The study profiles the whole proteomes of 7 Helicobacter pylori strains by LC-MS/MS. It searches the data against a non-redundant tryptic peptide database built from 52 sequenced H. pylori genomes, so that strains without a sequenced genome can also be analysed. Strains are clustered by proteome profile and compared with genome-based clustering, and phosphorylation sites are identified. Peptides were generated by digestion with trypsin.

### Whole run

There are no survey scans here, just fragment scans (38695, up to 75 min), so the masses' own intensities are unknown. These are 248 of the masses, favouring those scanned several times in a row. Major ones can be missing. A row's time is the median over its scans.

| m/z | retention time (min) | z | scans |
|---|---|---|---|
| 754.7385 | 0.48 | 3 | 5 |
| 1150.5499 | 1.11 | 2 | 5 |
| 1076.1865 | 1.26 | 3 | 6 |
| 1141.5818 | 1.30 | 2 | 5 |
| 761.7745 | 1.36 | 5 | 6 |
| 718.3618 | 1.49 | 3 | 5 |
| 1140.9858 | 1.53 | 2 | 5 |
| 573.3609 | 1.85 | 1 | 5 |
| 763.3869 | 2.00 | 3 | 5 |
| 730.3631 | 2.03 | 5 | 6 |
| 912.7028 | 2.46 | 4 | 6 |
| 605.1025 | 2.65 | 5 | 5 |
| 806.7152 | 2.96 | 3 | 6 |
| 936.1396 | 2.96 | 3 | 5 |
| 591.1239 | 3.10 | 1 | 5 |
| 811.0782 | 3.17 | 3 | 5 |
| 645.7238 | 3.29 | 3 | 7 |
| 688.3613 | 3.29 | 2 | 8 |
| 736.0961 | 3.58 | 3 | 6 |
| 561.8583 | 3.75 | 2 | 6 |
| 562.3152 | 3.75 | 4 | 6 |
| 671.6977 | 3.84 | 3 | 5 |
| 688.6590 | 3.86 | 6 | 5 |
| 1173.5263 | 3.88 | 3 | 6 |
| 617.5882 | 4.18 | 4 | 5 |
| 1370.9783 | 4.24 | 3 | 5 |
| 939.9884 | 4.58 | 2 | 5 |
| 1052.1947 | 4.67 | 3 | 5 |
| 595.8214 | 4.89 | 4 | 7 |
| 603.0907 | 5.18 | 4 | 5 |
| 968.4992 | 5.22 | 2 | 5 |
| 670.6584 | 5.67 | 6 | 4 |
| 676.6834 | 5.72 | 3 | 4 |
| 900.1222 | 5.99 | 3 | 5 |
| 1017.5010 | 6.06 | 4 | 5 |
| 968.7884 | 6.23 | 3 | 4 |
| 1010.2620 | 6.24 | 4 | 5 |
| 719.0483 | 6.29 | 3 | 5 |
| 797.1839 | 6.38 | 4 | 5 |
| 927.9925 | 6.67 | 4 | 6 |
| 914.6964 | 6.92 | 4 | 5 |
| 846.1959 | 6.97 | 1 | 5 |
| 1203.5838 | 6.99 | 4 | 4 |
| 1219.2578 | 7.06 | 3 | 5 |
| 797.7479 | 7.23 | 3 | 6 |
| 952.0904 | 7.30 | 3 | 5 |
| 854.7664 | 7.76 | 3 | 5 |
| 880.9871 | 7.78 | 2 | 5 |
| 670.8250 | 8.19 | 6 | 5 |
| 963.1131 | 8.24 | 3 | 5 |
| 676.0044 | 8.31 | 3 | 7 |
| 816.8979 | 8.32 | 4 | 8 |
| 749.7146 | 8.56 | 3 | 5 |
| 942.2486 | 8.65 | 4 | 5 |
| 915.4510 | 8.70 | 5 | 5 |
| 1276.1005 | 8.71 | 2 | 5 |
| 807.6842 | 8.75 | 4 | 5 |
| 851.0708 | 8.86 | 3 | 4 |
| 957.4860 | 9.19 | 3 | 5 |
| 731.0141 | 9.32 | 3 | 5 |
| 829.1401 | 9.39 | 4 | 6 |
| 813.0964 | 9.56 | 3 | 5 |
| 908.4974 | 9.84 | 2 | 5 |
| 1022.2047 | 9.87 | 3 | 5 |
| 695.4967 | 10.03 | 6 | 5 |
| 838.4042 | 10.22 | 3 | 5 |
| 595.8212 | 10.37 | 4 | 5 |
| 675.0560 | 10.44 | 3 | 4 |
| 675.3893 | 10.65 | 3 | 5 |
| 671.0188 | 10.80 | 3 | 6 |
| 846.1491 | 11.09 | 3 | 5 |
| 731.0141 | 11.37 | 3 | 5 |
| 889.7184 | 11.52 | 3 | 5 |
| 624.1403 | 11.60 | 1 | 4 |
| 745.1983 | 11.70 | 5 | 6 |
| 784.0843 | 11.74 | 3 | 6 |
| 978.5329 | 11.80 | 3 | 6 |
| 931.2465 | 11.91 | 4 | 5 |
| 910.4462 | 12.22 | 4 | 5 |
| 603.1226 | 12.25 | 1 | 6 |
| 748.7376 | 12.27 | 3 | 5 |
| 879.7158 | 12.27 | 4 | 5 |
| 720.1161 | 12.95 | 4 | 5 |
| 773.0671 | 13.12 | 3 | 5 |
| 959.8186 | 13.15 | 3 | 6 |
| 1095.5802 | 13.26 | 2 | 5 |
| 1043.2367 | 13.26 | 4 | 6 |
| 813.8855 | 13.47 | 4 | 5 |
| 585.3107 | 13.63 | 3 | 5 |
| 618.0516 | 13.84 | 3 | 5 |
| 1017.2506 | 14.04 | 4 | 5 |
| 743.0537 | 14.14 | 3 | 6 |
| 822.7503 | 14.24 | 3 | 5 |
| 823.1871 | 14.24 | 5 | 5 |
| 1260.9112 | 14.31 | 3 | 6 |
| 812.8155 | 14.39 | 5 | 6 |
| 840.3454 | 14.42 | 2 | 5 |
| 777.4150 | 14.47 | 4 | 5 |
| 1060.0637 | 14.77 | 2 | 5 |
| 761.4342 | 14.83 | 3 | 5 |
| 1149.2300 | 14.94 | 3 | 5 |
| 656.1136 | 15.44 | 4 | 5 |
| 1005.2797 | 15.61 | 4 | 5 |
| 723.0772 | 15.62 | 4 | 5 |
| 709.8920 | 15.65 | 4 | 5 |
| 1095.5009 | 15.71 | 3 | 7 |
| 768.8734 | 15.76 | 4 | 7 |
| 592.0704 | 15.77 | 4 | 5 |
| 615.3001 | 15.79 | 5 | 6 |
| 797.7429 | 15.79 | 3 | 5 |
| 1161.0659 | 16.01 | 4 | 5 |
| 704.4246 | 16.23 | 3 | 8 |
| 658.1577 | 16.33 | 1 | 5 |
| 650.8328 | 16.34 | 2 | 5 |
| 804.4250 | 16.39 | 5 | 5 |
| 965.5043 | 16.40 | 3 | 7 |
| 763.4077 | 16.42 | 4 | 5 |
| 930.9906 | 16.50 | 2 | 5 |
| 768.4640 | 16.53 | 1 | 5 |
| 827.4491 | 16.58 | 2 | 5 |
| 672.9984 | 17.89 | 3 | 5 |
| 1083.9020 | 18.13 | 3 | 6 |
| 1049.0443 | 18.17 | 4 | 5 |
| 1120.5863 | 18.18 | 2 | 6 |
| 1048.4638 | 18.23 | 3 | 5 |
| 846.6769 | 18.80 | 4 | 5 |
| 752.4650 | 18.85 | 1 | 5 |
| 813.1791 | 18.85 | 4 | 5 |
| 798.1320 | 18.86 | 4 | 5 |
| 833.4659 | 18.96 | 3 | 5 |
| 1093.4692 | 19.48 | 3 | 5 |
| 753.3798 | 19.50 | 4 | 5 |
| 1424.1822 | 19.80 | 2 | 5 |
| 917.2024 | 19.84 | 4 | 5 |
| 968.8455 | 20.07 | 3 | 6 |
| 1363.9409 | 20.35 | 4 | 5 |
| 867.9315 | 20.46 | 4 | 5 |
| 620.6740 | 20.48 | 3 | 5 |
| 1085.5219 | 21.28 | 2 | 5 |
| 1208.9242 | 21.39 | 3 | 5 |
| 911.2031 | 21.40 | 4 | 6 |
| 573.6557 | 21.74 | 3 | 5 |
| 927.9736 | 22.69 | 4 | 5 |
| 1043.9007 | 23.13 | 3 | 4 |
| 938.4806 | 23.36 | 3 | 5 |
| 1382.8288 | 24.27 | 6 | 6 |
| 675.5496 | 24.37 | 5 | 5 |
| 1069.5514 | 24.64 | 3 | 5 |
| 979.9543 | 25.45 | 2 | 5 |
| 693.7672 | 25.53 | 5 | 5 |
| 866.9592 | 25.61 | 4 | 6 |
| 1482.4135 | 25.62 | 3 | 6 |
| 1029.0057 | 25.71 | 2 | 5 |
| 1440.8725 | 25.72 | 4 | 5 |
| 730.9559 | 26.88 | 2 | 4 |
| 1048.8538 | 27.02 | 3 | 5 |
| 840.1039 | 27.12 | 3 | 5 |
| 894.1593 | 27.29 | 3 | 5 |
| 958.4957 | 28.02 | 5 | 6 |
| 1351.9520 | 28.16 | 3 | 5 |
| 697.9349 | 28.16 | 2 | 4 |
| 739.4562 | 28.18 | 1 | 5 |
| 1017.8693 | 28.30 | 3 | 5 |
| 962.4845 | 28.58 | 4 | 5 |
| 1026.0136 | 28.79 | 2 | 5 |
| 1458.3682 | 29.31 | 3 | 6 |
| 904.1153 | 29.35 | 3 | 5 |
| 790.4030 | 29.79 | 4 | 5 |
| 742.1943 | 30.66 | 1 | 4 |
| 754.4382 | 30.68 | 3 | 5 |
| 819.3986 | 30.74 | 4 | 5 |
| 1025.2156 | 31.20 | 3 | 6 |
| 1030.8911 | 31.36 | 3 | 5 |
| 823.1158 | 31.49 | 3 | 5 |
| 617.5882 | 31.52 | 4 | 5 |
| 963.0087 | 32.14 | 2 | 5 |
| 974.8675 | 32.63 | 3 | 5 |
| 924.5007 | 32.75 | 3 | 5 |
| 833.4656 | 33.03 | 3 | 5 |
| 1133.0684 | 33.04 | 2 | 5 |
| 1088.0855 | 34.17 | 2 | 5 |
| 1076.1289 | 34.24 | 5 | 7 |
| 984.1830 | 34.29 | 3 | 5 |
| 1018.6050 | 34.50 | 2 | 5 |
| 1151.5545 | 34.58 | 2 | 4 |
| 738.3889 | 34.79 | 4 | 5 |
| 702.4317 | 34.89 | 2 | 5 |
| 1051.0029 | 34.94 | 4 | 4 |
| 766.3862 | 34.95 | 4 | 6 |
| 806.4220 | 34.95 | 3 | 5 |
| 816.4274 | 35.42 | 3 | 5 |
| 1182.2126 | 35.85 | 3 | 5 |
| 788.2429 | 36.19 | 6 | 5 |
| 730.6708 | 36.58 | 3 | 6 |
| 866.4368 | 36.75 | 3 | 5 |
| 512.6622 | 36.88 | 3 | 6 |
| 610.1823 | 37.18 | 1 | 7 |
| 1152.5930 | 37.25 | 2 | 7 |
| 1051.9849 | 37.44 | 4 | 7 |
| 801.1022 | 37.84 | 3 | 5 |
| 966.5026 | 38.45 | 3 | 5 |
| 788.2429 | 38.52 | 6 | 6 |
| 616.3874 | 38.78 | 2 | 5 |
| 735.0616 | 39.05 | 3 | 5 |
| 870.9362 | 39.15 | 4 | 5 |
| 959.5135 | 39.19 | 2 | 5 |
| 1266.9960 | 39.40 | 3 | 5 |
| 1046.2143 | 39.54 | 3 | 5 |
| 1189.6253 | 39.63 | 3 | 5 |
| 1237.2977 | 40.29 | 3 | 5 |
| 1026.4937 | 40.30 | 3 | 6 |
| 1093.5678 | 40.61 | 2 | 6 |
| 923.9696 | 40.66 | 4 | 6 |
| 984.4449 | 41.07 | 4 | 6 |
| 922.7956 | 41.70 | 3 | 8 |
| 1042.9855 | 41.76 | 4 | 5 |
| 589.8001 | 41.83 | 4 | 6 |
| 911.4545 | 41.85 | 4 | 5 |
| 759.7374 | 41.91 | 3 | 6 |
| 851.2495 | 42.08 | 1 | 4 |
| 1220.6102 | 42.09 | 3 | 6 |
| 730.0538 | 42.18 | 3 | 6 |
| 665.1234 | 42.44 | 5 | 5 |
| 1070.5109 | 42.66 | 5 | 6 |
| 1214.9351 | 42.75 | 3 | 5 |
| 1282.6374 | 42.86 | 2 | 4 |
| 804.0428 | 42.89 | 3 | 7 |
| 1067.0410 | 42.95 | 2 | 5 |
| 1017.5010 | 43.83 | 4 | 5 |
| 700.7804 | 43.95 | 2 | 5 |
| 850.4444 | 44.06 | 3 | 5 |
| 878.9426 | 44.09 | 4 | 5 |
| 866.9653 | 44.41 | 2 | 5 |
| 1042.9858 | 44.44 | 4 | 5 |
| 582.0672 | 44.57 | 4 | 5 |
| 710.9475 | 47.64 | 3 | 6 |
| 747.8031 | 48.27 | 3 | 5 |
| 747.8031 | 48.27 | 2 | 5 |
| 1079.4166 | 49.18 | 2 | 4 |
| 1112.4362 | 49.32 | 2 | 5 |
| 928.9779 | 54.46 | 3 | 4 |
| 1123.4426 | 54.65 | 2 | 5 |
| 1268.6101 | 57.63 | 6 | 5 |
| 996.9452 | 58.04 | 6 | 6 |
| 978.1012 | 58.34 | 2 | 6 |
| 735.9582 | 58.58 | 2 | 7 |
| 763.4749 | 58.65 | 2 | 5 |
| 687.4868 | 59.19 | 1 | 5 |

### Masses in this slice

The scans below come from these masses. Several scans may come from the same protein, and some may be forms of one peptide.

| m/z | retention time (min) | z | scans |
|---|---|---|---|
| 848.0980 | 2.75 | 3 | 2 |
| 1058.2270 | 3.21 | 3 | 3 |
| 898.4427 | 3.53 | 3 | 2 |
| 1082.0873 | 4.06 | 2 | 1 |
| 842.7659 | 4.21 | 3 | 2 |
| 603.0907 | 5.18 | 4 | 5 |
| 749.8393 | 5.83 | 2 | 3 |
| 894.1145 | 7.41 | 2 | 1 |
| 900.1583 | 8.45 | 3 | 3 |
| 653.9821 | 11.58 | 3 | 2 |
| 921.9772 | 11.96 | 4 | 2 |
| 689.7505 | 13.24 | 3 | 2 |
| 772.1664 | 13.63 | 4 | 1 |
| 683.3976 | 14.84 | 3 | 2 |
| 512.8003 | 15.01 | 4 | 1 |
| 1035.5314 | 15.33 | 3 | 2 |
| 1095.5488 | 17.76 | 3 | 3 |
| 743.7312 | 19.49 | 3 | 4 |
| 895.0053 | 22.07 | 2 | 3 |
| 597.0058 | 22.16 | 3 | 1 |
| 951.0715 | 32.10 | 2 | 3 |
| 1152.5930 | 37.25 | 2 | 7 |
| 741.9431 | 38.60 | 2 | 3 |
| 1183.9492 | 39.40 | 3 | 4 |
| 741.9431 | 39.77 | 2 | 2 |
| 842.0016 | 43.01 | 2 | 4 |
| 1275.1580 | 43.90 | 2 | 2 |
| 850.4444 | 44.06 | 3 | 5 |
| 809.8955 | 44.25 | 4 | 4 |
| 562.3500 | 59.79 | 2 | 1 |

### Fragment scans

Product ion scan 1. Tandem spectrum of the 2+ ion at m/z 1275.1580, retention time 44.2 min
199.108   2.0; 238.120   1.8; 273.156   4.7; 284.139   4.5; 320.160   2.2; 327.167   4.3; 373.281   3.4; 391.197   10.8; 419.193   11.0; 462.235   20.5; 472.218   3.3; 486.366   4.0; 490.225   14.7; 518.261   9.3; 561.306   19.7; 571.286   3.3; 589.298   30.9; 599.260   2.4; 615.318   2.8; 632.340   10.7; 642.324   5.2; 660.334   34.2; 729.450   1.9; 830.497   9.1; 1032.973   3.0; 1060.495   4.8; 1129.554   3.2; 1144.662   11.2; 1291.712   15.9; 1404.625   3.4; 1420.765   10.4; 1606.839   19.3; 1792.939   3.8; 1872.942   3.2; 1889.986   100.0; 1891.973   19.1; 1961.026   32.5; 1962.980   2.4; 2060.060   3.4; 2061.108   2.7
Leading candidate: APTGYVAPWWEFSNITNELLLK
ID confidence: near certain, 99%
Fragment assignments:
199.108,internal-PT
284.139,internal-PW
320.160,internal-GYV
327.167,b4
373.281,y3
391.197,internal-GYVA
419.193,internal-PTGY
462.235,a5
472.218,b5-18
486.366,y4
490.225,b5
518.261,internal-PTGYV
561.306,a6
571.286,b6-18
589.298,b6
599.260,internal-PWWE
632.340,a7
642.324,b7-18
660.334,b7
729.450,y6
830.497,y7
1129.554,b10
1144.662,y10
1291.712,y11
1420.765,y12
1606.839,y13
1792.939,y14
1872.942,y15-17
1889.986,y15
1961.026,y16
2060.060,y17

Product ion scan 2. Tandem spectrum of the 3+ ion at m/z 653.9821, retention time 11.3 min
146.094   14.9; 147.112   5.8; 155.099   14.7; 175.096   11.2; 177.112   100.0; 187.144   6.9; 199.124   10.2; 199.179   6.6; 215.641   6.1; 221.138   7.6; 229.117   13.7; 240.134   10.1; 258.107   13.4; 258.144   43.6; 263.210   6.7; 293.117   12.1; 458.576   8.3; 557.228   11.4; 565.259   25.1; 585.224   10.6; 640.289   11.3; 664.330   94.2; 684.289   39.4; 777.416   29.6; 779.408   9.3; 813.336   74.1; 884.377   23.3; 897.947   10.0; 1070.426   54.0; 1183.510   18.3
Leading candidate: (cam)-HM(ox)GWVEAADLIVSAMEK
ID confidence: toss-up, 55%
Other possibilities: H(cam)M(ox)GWVEAADLIVSAMEK (long shot, 20%); something else (long shot, 25%)
Same sequence; the site is what is uncertain.
Fragment assignments, assuming the first:
147.112,y1
229.117,internal-VE
258.107,internal-AAD
258.144,y2-18
293.117,b4^2+
557.228,a4
565.259,y5
585.224,b4
664.330,y6
684.289,b5
777.416,y7
813.336,b6
884.377,b7
1070.426,b9
1183.510,b10

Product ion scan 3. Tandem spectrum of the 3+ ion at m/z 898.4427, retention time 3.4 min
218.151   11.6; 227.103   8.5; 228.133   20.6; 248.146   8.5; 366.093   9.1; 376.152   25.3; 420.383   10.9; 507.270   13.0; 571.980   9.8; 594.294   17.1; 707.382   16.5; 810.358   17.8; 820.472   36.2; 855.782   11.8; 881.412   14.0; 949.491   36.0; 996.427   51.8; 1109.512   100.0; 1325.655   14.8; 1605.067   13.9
Leading candidate: AHNALSLIEPYDFIIDATDNFN(deam)AK
ID confidence: toss-up, 55%
Other possibilities: AHNALSLIEPYDFIIDATDN(deam)FNAK (long shot, 35%); something else (long shot, 10%)
Same sequence; the site is what is uncertain.
Fragment assignments, assuming the first:
218.151,y2
227.103,internal-EP
376.152,internal-PYD
507.270,b5
594.294,b6
707.382,b7
810.358,y7
820.472,b8
881.412,y8
949.491,b9
996.427,y9
1109.512,y10

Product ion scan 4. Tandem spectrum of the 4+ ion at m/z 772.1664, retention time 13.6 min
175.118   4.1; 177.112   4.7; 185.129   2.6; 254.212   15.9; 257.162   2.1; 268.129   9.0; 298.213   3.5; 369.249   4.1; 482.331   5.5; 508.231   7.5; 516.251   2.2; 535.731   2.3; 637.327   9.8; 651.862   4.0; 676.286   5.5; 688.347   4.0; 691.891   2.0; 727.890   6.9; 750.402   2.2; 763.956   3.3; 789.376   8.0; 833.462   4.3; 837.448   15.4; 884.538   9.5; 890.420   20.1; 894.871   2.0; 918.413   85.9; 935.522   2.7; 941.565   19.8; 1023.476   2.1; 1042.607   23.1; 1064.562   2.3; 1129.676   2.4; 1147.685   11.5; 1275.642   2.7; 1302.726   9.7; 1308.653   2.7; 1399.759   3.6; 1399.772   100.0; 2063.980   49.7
Leading candidate: KREISEILGALEDPLIDENLSLSLFDR
ID confidence: very likely, 90%
Fragment assignments:
175.118,y1
637.327,y5
727.890,b13^2+
750.402,y6
837.448,y7
1064.562,y9
1308.653,y11

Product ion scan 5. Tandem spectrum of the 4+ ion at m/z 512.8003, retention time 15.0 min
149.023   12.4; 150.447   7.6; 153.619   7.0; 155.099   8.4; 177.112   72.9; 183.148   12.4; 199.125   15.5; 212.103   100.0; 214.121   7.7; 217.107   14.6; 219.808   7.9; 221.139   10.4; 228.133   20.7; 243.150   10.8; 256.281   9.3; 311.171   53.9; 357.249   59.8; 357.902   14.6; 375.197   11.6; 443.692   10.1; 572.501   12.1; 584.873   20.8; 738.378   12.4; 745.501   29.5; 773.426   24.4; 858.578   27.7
Leading candidate: INLFNMFPNVIFLKPLK
ID confidence: toss-up, 60%
Other possibilities: INLFNMFPNVIFIKPLK (long shot, 30%)
The I/L forms fit the peaks equally well.
Fragment assignments, assuming the first:
228.133,b2
311.171,internal-PNV
357.249,y3
357.902,y9^3+
584.873,y10^2+
745.501,y6
858.578,y7

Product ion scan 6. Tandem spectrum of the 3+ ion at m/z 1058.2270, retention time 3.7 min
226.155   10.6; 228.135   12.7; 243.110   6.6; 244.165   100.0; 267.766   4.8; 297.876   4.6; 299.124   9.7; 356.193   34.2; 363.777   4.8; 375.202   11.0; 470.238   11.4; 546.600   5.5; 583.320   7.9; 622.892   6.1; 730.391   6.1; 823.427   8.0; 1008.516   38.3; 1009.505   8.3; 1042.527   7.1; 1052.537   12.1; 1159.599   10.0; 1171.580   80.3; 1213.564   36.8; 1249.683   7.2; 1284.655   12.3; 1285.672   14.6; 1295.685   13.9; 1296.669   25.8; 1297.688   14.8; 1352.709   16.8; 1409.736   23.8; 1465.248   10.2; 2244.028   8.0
Leading candidate: INQNLFLQGLRDKYNALYGQFSTLMPK
ID confidence: very likely, 90%
Fragment assignments:
226.155,y2-18
228.135,b2
243.110,internal-NQ
244.165,y2
356.193,b3
375.202,y3
470.238,b4
583.320,b5
730.391,b6
823.427,y7
1008.516,y9
1052.537,prec-17^3+
1171.580,y10
1284.655,y11
1295.685,y22^2+
1465.248,b25^2+

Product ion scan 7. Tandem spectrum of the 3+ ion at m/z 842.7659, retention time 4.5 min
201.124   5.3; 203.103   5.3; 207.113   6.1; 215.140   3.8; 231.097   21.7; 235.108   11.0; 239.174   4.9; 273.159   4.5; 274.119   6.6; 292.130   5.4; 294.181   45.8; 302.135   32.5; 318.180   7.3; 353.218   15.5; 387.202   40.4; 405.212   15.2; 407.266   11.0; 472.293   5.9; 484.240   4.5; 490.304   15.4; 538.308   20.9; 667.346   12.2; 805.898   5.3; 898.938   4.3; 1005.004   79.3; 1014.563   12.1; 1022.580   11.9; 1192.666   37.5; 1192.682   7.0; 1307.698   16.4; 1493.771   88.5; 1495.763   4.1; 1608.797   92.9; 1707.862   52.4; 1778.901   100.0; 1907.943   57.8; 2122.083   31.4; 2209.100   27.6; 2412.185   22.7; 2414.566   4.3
Leading candidate: LGFSITEAVDGEDGLNKLEMLFK
ID confidence: near certain, 99%
Fragment assignments:
201.124,internal-SI
203.103,internal-TE-28
207.113,internal-FS-28
215.140,internal-IT
231.097,internal-TE
235.108,internal-FS
274.119,internal-GFS-18
292.130,internal-GFS
294.181,y2
302.135,internal-TEA
318.180,b3
387.202,b4-18
405.212,b4
407.266,y3
538.308,y4
667.346,y5
1005.004,y18^2+
1022.580,y8
1192.682,y10
1307.698,y11
1493.771,y13
1608.797,y14
1707.862,y15
1778.901,y16
1907.943,y17
2122.083,y19
2209.100,y20

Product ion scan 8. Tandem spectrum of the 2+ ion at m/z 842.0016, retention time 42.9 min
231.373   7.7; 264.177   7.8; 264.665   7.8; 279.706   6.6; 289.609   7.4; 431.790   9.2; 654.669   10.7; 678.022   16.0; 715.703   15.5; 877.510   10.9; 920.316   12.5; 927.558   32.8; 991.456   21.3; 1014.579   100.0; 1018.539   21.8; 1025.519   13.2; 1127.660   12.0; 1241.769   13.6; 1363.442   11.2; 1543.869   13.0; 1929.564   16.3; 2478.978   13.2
Leading candidate: ITVELISPVALELGTK
ID confidence: toss-up, 60%
Other possibilities: something else (toss-up, 40%)
Fragment assignments:
927.558,y9
1014.579,y10
1127.660,y11

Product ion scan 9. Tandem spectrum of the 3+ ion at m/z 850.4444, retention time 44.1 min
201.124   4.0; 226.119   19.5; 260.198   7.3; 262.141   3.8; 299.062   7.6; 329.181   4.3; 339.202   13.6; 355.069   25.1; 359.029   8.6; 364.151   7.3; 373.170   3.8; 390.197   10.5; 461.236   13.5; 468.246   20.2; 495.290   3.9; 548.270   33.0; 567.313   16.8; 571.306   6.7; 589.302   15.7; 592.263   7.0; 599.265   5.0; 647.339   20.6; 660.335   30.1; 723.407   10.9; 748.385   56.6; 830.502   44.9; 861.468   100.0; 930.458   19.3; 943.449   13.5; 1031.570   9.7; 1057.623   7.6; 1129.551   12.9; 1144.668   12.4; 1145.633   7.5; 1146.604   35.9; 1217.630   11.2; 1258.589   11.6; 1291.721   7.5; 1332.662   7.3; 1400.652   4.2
Same neutral mass as scan 1, at another charge and at about the same time. The peaks in common include that scan's b6, b7, b10, y7, y10 and y11.
Leading candidate: APTGYVAPWWEFSNITNELLLK
ID confidence: very likely, 90%
Fragment assignments:
260.198,y2
329.181,internal-NIT
364.151,internal-EFS
589.302,b6
599.265,internal-PWWE
660.335,b7
830.502,y7
943.449,b9
1057.623,y9
1129.551,b10
1144.668,y10
1258.589,b11
1291.721,y11

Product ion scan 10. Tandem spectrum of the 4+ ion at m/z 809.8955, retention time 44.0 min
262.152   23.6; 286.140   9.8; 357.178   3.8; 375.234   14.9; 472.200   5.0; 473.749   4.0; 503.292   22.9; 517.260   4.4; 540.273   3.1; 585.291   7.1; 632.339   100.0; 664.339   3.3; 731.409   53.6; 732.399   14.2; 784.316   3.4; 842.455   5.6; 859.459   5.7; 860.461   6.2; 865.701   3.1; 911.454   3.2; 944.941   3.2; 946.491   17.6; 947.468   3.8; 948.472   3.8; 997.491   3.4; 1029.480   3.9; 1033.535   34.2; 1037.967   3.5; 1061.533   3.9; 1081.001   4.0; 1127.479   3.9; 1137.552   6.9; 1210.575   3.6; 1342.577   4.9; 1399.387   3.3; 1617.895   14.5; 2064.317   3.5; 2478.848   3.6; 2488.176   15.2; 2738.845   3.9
Leading candidate: EAIGDLFSQ(deam)ITESAHTEEELSSKVEQLSR isolated at M+2
ID confidence: long shot, 35%
Other possibilities: EAIGDLFSQITESAHTEEELSSKVEQLSR isolated at M+3 (long shot, 15%); EAIGDLFSQITESAHTEEELSSKVEQ(deam)LSR isolated at M+2 (long shot, 5%); something else (toss-up, 45%)
A deamidated peptide is hard to tell from a heavier isotope of the unmodified one.
Fragment assignments, assuming the first:
262.152,y2
286.140,internal-IGD
357.178,internal-VEQ
375.234,y3
503.292,y4
632.339,y5
731.409,y6

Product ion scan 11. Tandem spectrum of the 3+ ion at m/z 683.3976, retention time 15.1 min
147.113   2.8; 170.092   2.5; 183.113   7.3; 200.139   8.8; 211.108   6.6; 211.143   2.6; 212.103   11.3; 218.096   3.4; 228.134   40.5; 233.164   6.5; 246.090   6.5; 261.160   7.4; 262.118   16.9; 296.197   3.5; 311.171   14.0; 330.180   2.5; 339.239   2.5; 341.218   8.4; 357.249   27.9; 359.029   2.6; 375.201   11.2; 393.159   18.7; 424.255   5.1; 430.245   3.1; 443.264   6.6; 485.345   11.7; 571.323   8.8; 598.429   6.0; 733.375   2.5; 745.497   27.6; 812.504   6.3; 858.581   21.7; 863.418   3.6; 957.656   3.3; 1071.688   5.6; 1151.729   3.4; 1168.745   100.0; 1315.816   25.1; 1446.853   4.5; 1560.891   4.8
Leading candidate: INLFNMFPNVIFLKPLK
ID confidence: likely, 65%
Other possibilities: INLFNMFPNVIFIKPLK (long shot, 35%)
The I/L forms fit the peaks equally well.
Fragment assignments, assuming the first:
147.113,y1
200.139,a2
211.108,b2-17
211.143,internal-PL
212.103,internal-PN
218.096,internal-NM-28
228.134,b2
233.164,internal-LF-28
246.090,internal-NM
261.160,internal-LF
262.118,internal-FN
311.171,internal-PNV
339.239,y3-18
341.218,b3
357.249,y3
375.201,internal-NLF
393.159,internal-FNM
424.255,internal-PNVI
485.345,y4
571.323,internal-PNVIF
598.429,y5
733.375,b6
745.497,y6
858.581,y7
863.418,b7-17
957.656,y8
1071.688,y9
1151.729,y10-17
1168.745,y10
1315.816,y11
1446.853,y12
1560.891,y13

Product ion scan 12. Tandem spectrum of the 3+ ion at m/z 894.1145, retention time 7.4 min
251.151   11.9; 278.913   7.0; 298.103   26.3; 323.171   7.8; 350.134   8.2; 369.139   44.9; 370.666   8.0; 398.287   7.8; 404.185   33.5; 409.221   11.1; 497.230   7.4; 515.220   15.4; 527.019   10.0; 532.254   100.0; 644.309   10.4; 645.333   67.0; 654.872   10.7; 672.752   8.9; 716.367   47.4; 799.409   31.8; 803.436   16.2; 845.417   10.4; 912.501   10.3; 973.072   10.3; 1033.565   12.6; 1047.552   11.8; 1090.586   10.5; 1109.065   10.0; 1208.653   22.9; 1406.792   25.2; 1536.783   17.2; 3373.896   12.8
Leading candidate: no confident match

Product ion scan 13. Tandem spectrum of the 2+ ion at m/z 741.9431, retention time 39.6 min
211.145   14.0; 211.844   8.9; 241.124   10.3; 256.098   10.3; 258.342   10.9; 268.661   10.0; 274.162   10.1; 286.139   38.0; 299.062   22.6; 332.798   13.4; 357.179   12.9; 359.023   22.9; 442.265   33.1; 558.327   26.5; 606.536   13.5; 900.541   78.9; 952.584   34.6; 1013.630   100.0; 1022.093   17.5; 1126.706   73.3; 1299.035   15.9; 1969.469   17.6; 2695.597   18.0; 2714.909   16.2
Leading candidate: GDLALLE(me)EIVVGLK
ID confidence: long shot, 20%
Other possibilities: GDLALLEE(me)IVVGLK (long shot, 15%); something else (likely, 65%)
Same sequence; the site is what is uncertain.
Fragment assignments, assuming the first:
286.139,b3
357.179,b4
442.265,y8-17^2+
900.541,y8
1013.630,y9
1126.706,y10

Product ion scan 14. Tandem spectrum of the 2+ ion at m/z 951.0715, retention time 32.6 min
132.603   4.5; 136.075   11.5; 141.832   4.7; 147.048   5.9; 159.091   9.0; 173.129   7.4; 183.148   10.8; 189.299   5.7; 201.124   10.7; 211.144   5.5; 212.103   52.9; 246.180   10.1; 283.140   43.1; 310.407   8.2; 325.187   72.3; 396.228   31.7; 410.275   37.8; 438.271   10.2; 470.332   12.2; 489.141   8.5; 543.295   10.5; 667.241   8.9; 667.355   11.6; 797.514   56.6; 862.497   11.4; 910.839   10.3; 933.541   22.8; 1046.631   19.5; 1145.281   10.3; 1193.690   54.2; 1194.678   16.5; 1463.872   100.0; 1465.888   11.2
Leading candidate: IPNLPIDLDIPILLDVK
ID confidence: very likely, 90%
Fragment assignments:
183.148,a2
211.144,b2
246.180,y2
325.187,b3
410.275,a4
438.271,b4
797.514,y7
1463.872,y13
Probable second peptide in the scan: SLLPNAIFIAFSGTPLLK (2+), giving b2 201.124, y4 470.332, y8 862.497, y9 933.541, y10 1046.631, y11 1193.690

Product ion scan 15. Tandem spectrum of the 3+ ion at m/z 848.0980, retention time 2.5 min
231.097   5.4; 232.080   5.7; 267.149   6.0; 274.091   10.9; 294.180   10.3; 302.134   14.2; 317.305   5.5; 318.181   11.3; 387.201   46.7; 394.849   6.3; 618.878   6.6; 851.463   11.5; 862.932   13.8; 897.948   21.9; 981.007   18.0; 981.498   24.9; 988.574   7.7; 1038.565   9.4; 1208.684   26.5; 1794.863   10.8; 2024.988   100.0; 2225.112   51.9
Against scan 7, this peptide measures about 16.00 Da heavier. The peaks in common include that scan's b3 and y2. Moved by the same mass: that scan's y8 to 1038.565, y10 to 1208.684, y20 to 2225.112.
Leading candidate: LGFSITEAVDGEDGLNKLEM(ox)LFK
ID confidence: very likely, 90%
Fragment assignments:
231.097,internal-TE
294.180,y2
302.134,internal-TEA
318.181,b3
387.201,b4-18
897.948,y16^2+
1038.565,y8
1208.684,y10
2024.988,y18
2225.112,y20

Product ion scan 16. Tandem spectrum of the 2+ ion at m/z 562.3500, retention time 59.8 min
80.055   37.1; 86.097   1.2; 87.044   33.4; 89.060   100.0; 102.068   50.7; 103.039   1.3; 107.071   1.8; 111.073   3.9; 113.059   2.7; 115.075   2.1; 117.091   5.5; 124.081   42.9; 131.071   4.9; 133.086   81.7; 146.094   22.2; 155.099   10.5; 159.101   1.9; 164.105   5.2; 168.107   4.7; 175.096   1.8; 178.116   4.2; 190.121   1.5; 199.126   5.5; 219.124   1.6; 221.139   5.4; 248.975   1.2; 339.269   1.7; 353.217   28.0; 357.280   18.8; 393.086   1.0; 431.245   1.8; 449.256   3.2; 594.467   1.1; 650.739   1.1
Leading candidate: unknown

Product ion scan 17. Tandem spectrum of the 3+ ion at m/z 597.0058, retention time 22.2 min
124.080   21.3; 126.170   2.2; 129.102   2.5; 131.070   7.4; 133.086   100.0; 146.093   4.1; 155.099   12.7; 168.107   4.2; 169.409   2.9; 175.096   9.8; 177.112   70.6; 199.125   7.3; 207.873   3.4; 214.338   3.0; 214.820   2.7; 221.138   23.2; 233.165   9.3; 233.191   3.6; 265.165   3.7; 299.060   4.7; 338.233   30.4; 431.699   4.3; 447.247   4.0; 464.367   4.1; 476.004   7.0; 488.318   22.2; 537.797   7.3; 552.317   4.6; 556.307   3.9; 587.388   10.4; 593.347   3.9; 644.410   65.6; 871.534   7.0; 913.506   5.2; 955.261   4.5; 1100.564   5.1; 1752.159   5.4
Leading candidate: FLNAIDPFNLGVLLSR
ID confidence: very likely, 90%
Fragment assignments:
233.165,a2
488.318,y4
587.388,y5
644.410,y6
871.534,y8

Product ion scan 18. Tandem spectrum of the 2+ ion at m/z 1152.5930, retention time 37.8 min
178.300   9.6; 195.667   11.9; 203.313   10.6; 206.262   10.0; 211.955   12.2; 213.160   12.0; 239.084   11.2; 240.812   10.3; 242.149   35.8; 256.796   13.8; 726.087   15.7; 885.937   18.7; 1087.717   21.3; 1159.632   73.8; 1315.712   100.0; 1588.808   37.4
Leading candidate: IQLDM(ox)VSWGVGSDLLADIIDK
ID confidence: toss-up, 60%
Other possibilities: something else (toss-up, 40%)
Fragment assignments:
242.149,b2
1159.632,y11
1315.712,y13
1588.808,y15

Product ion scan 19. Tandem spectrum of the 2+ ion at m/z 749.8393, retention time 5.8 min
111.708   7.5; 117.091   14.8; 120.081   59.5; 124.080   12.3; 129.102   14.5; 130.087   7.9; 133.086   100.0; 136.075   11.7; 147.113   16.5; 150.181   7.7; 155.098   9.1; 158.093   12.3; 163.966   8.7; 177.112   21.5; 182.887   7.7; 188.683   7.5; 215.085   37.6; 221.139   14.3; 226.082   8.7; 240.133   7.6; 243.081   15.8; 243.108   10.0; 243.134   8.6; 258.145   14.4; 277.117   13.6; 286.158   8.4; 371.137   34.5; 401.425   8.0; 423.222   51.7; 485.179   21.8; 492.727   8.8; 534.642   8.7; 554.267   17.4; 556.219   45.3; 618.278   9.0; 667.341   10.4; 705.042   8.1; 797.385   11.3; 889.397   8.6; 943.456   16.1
Leading candidate: C(pyrocam)VQNAFEIMFEK
ID confidence: likely, 75%
Other possibilities: something else (long shot, 25%)
Fragment assignments:
120.081,F immonium
129.102,y1-18
130.087,y1-17
147.113,y1
215.085,a2
243.081,b2
243.108,internal-QN
243.134,internal-EI
258.145,y2-18
277.117,internal-FE
371.137,b3
423.222,y3
485.179,b4
554.267,y4
556.219,b5
667.341,y5
943.456,y7

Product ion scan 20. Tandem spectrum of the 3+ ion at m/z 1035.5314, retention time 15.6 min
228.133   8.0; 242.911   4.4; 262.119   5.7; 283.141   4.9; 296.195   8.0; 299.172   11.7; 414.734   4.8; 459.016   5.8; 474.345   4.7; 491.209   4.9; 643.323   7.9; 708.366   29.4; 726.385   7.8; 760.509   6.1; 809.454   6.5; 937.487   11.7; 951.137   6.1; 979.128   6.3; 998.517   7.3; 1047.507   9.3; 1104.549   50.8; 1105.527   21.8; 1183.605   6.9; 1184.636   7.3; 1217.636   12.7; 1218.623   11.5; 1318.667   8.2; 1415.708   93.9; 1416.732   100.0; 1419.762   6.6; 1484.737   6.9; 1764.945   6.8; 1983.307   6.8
Leading candidate: VTINPNAVFNIQNYTPTIGSAYTLFSMK
ID confidence: very likely, 90%
Fragment assignments:
228.133,internal-IN
262.119,internal-FN
283.141,internal-PNA
296.195,b3-18
643.323,internal-PNAVFN
708.366,y13^2+
726.385,y6
809.454,b8
1047.507,y9
1104.549,y10
1217.636,y11
1318.667,y12
1415.708,y13

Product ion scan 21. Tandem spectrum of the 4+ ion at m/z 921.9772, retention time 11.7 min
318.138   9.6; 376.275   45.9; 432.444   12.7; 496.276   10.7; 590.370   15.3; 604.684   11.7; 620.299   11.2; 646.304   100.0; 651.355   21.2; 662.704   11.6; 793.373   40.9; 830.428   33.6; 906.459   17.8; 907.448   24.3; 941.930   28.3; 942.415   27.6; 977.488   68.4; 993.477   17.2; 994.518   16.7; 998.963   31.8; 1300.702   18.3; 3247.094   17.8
Leading candidate: IAILDLFITNDSGPM(ox)HAAASTQTPLIALFGPTDEK
ID confidence: toss-up, 60%
Other possibilities: something else (toss-up, 40%)
Fragment assignments:
646.304,y6
793.373,y7
906.459,y8
977.488,y9
1300.702,y12

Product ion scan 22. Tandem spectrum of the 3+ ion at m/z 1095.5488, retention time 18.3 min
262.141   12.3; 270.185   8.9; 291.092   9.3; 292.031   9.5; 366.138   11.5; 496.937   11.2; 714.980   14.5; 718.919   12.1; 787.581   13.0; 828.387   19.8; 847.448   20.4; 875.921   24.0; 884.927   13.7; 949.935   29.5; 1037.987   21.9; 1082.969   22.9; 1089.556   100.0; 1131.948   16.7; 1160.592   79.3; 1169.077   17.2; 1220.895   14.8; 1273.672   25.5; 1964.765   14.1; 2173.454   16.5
Leading candidate: IETQTESNAHTLIEEAMLLANQSSANLLDK
ID confidence: toss-up, 60%
Other possibilities: something else (toss-up, 40%)
Fragment assignments:
262.141,y2
847.448,y8
875.921,b16-17^2+
949.935,b17^2+
1089.556,y10
1160.592,y11
1273.672,y12

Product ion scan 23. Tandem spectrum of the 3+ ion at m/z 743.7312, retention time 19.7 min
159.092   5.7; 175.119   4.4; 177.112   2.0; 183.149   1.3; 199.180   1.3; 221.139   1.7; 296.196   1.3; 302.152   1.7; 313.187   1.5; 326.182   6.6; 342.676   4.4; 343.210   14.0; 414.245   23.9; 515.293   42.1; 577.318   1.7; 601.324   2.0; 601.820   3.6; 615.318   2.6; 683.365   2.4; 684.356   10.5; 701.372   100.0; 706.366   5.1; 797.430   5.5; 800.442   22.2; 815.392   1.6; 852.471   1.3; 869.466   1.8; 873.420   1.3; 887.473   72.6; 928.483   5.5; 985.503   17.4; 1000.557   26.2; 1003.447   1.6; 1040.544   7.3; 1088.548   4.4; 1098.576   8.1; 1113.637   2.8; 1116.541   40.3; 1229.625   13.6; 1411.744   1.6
Leading candidate: LPSKEELMGMLLSVWTAPAR
ID confidence: near certain, 99%
Fragment assignments:
159.092,W immonium
175.119,y1
183.149,a2
302.152,internal-LMG
313.187,internal-PSK
326.182,y3-17
343.210,y3
414.245,y4
515.293,y5
615.318,b11^2+
683.365,y6-18
684.356,b6
701.372,y6
706.366,b13-18^2+
800.442,y7
869.466,y8-18
887.473,y8
928.483,b8
985.503,b9
1000.557,y9
1088.548,a10
1113.637,y10
1116.541,b10
1229.625,b11
1411.744,b13-18

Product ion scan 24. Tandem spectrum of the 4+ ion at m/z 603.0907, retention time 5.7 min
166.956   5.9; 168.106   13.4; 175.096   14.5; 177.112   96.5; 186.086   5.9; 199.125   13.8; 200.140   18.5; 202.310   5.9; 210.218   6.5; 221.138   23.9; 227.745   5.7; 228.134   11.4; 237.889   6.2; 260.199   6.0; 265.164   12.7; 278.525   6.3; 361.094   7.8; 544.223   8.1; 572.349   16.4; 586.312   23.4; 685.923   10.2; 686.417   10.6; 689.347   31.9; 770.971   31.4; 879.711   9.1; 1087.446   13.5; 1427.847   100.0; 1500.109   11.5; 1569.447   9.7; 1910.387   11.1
Leading candidate: INANLNNDLGNLLNRLLGMAKK
ID confidence: toss-up, 60%
Other possibilities: something else (toss-up, 40%)
Fragment assignments:
200.140,a2
228.134,b2
572.349,y10^2+
685.923,y12^2+
770.971,y14^2+
1427.847,y13

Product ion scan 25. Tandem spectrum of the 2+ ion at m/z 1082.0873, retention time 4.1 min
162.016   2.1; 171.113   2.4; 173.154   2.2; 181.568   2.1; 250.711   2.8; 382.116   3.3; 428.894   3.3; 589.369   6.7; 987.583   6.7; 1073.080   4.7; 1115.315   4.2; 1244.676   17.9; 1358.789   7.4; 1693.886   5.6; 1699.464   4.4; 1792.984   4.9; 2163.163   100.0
Leading candidate: KNEVTSFIEQGLLDLSITR
ID confidence: toss-up, 60%
Other possibilities: something else (toss-up, 40%)
Fragment assignments:
589.369,y5
987.583,y9
1073.080,prec-18^2+
1244.676,y11
2163.163,prec

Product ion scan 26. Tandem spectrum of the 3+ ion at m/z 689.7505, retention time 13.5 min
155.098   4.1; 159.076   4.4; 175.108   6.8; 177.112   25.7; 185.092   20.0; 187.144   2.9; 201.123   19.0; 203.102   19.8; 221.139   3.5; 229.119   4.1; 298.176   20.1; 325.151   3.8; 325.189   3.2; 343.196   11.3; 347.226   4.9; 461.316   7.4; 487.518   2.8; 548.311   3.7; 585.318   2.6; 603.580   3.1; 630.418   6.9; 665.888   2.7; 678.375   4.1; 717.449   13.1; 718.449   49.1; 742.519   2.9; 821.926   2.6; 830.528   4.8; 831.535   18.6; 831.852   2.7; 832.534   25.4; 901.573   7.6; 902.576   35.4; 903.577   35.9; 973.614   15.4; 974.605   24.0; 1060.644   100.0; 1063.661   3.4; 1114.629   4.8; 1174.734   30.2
Leading candidate: no reliable match

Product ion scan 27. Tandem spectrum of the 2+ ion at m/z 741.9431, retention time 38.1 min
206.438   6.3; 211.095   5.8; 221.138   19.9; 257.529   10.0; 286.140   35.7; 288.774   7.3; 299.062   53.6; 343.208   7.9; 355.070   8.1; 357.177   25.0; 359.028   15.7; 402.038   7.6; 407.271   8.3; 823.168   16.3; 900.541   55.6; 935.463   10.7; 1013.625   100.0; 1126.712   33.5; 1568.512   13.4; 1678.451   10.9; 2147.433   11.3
Leading candidate: GDLALLE(me)EIVVGLK
ID confidence: long shot, 20%
Other possibilities: GDLALLEE(me)IVVGLK (long shot, 15%); something else (likely, 65%)
Same sequence; the site is what is uncertain.
Fragment assignments, assuming the first:
286.140,b3
357.177,b4
900.541,y8
1013.625,y9
1126.712,y10

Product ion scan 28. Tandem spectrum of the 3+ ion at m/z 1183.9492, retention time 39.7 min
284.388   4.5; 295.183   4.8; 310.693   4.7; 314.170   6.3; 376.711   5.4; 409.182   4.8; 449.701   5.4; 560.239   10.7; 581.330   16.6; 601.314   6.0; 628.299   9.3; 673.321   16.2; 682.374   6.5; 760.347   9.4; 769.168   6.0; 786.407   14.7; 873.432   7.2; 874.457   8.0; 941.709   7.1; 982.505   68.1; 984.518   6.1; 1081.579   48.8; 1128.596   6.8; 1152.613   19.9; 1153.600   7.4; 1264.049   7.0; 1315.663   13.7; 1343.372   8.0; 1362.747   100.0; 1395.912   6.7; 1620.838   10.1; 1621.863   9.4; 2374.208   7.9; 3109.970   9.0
Leading candidate: AEIMDLLSPIGGVYQAGTLSGNPLAVC(cam)AGLSALYK
ID confidence: very likely, 90%
Fragment assignments:
314.170,b3
560.239,b5
581.330,y5
673.321,b6
786.407,b7
873.432,b8
982.505,y9
1081.579,y10
1152.613,y11
1362.747,y13
1620.838,y16

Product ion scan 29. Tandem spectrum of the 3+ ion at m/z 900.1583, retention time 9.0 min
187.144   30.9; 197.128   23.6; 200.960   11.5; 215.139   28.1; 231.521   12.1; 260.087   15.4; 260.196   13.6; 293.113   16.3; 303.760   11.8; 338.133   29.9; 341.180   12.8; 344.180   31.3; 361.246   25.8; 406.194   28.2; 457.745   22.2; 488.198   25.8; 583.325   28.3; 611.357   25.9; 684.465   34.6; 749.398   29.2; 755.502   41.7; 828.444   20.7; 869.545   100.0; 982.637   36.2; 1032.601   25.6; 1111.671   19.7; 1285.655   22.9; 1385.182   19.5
Leading candidate: EYLALAQGIIEEEQEINAPILTIK
ID confidence: very likely, 90%
Fragment assignments:
187.144,internal-LT-28
197.128,internal-LT-18
215.139,internal-LT
260.196,y2
293.113,b2
361.246,y3
406.194,b3
611.357,y11-18^2+
684.465,y6
749.398,y13^2+
755.502,y7
869.545,y8
982.637,y9
1111.671,y10

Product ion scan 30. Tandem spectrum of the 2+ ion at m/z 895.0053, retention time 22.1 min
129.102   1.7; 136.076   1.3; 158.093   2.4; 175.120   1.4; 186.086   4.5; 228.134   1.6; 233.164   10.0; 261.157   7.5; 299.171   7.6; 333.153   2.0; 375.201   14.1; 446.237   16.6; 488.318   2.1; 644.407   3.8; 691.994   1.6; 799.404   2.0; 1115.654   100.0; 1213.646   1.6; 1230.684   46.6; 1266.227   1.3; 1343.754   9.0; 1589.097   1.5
Leading candidate: FLNAIDPFNLGVLLSR
ID confidence: near certain, 99%
Fragment assignments:
158.093,y1-17
175.120,y1
186.086,internal-NA
228.134,internal-LN
233.164,a2
261.157,b2
299.171,internal-LNA
375.201,b3
446.237,b4
488.318,y4
644.407,y6
1115.654,y10
1213.646,y11-17
1230.684,y11
1343.754,y12

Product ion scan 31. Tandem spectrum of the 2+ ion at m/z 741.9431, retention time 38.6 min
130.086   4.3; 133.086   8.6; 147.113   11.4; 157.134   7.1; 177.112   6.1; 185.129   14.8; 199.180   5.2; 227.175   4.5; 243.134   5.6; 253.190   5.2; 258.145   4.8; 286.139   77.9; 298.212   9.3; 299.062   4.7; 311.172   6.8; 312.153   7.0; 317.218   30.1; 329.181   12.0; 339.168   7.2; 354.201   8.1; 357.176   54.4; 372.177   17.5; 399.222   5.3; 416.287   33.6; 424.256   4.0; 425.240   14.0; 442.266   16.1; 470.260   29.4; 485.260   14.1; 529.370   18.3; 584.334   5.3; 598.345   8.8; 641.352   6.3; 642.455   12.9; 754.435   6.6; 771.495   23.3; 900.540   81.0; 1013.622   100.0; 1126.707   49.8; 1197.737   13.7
Leading candidate: no peptide assigned

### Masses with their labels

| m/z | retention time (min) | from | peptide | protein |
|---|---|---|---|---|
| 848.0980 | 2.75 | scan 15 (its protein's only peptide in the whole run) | LGFSITEAVDGEDGLNKLEM(ox)LFK | cheV3 (rests on one peptide) |
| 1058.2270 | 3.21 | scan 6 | INQNLFLQGLRDKYNALYGQFSTLMPK | Uncharacterized protein (A0A0B2EVQ1) |
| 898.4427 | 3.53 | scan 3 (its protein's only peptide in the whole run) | AHNALSLIEPYDFIIDATDNFN(deam)AK (site uncertain) | HesA/MoeB/ThiF family protein (A0A7K1P0N7) (rests on one peptide) |
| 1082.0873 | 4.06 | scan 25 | KNEVTSFIEQGLLDLSITR (uncertain) | metG, if the peptide is right |
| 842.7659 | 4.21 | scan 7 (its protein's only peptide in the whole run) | LGFSITEAVDGEDGLNKLEMLFK | cheV3 (rests on one peptide) |
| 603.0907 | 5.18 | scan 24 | INANLNNDLGNLLNRLLGMAKK (uncertain) | metG, if the peptide is right |
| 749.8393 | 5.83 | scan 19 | C(pyrocam)VQNAFEIMFEK (uncertain) | metG, if the peptide is right |
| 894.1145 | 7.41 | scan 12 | unknown | - |
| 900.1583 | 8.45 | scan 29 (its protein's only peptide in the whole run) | EYLALAQGIIEEEQEINAPILTIK | RNA pseudouridylate synthase (A0AAW9KMH2) (rests on one peptide) |
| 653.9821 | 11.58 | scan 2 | (cam)-HM(ox)GWVEAADLIVSAMEK (uncertain) | icd, if the peptide is right |
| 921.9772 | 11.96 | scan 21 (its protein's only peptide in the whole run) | IAILDLFITNDSGPM(ox)HAAASTQTPLIALFGPTDEK (uncertain) | rfaF, if the peptide is right (rests on one peptide) |
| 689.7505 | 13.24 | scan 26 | unknown | - |
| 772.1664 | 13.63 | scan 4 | KREISEILGALEDPLIDENLSLSLFDR | VacB/RNase II family 3'-5' exoribonuclease (A0AAE7P5V4) |
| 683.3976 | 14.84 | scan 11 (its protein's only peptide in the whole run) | INLFNMFPNVIFLKPLK (I or L uncertain) | DUF1523 domain-containing protein (A0AAN1JZJ0) (rests on one peptide) |
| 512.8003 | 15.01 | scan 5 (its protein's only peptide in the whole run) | INLFNMFPNVIFLKPLK (I or L uncertain) | DUF1523 domain-containing protein (A0AAN1JZJ0) (rests on one peptide) |
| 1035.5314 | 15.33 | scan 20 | VTINPNAVFNIQNYTPTIGSAYTLFSMK | a variant or close relative of Toxin (A0AB73QEV6) |
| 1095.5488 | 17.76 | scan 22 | IETQTESNAHTLIEEAMLLANQSSANLLDK (uncertain) | VacB/RNase II family 3'-5' exoribonuclease (A0AAE7P5V4), if the peptide is right |
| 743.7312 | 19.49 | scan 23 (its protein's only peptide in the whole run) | LPSKEELMGMLLSVWTAPAR | rplJ (rests on one peptide) |
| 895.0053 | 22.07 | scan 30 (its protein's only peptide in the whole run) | FLNAIDPFNLGVLLSR | Restriction endonuclease (A0A2A6XFU4) (rests on one peptide) |
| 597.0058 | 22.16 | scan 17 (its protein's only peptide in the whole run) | FLNAIDPFNLGVLLSR | Restriction endonuclease (A0A2A6XFU4) (rests on one peptide) |
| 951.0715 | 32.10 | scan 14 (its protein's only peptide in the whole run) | IPNLPIDLDIPILLDVK | a variant or close relative of flgL (rests on one peptide) |
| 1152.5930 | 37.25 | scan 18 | IQLDM(ox)VSWGVGSDLLADIIDK (uncertain) | hopE, if the peptide is right |
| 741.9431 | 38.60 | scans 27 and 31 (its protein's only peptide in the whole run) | GDLALLE(me)EIVVGLK (only a guess) | a variant or close relative of ATP F0F1 synthase subunit delta (A0ABD6QZ29), if the peptide is right (rests on one peptide) |
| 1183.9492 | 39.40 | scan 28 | AEIMDLLSPIGGVYQAGTLSGNPLAVC(cam)AGLSALYK | hemL |
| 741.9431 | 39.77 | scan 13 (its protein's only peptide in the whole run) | GDLALLE(me)EIVVGLK (only a guess) | a variant or close relative of ATP F0F1 synthase subunit delta (A0ABD6QZ29), if the peptide is right (rests on one peptide) |
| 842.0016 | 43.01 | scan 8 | ITVELISPVALELGTK (uncertain) | tuf, if the peptide is right |
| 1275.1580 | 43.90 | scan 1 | APTGYVAPWWEFSNITNELLLK | pgdA |
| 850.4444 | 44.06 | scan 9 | APTGYVAPWWEFSNITNELLLK | pgdA |
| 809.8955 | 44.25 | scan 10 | EAIGDLFSQ(deam)ITESAHTEEELSSKVEQLSR isolated at M+2 (only a guess) | a variant or close relative of tlpB, if the peptide is right |
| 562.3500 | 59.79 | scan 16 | unknown | - |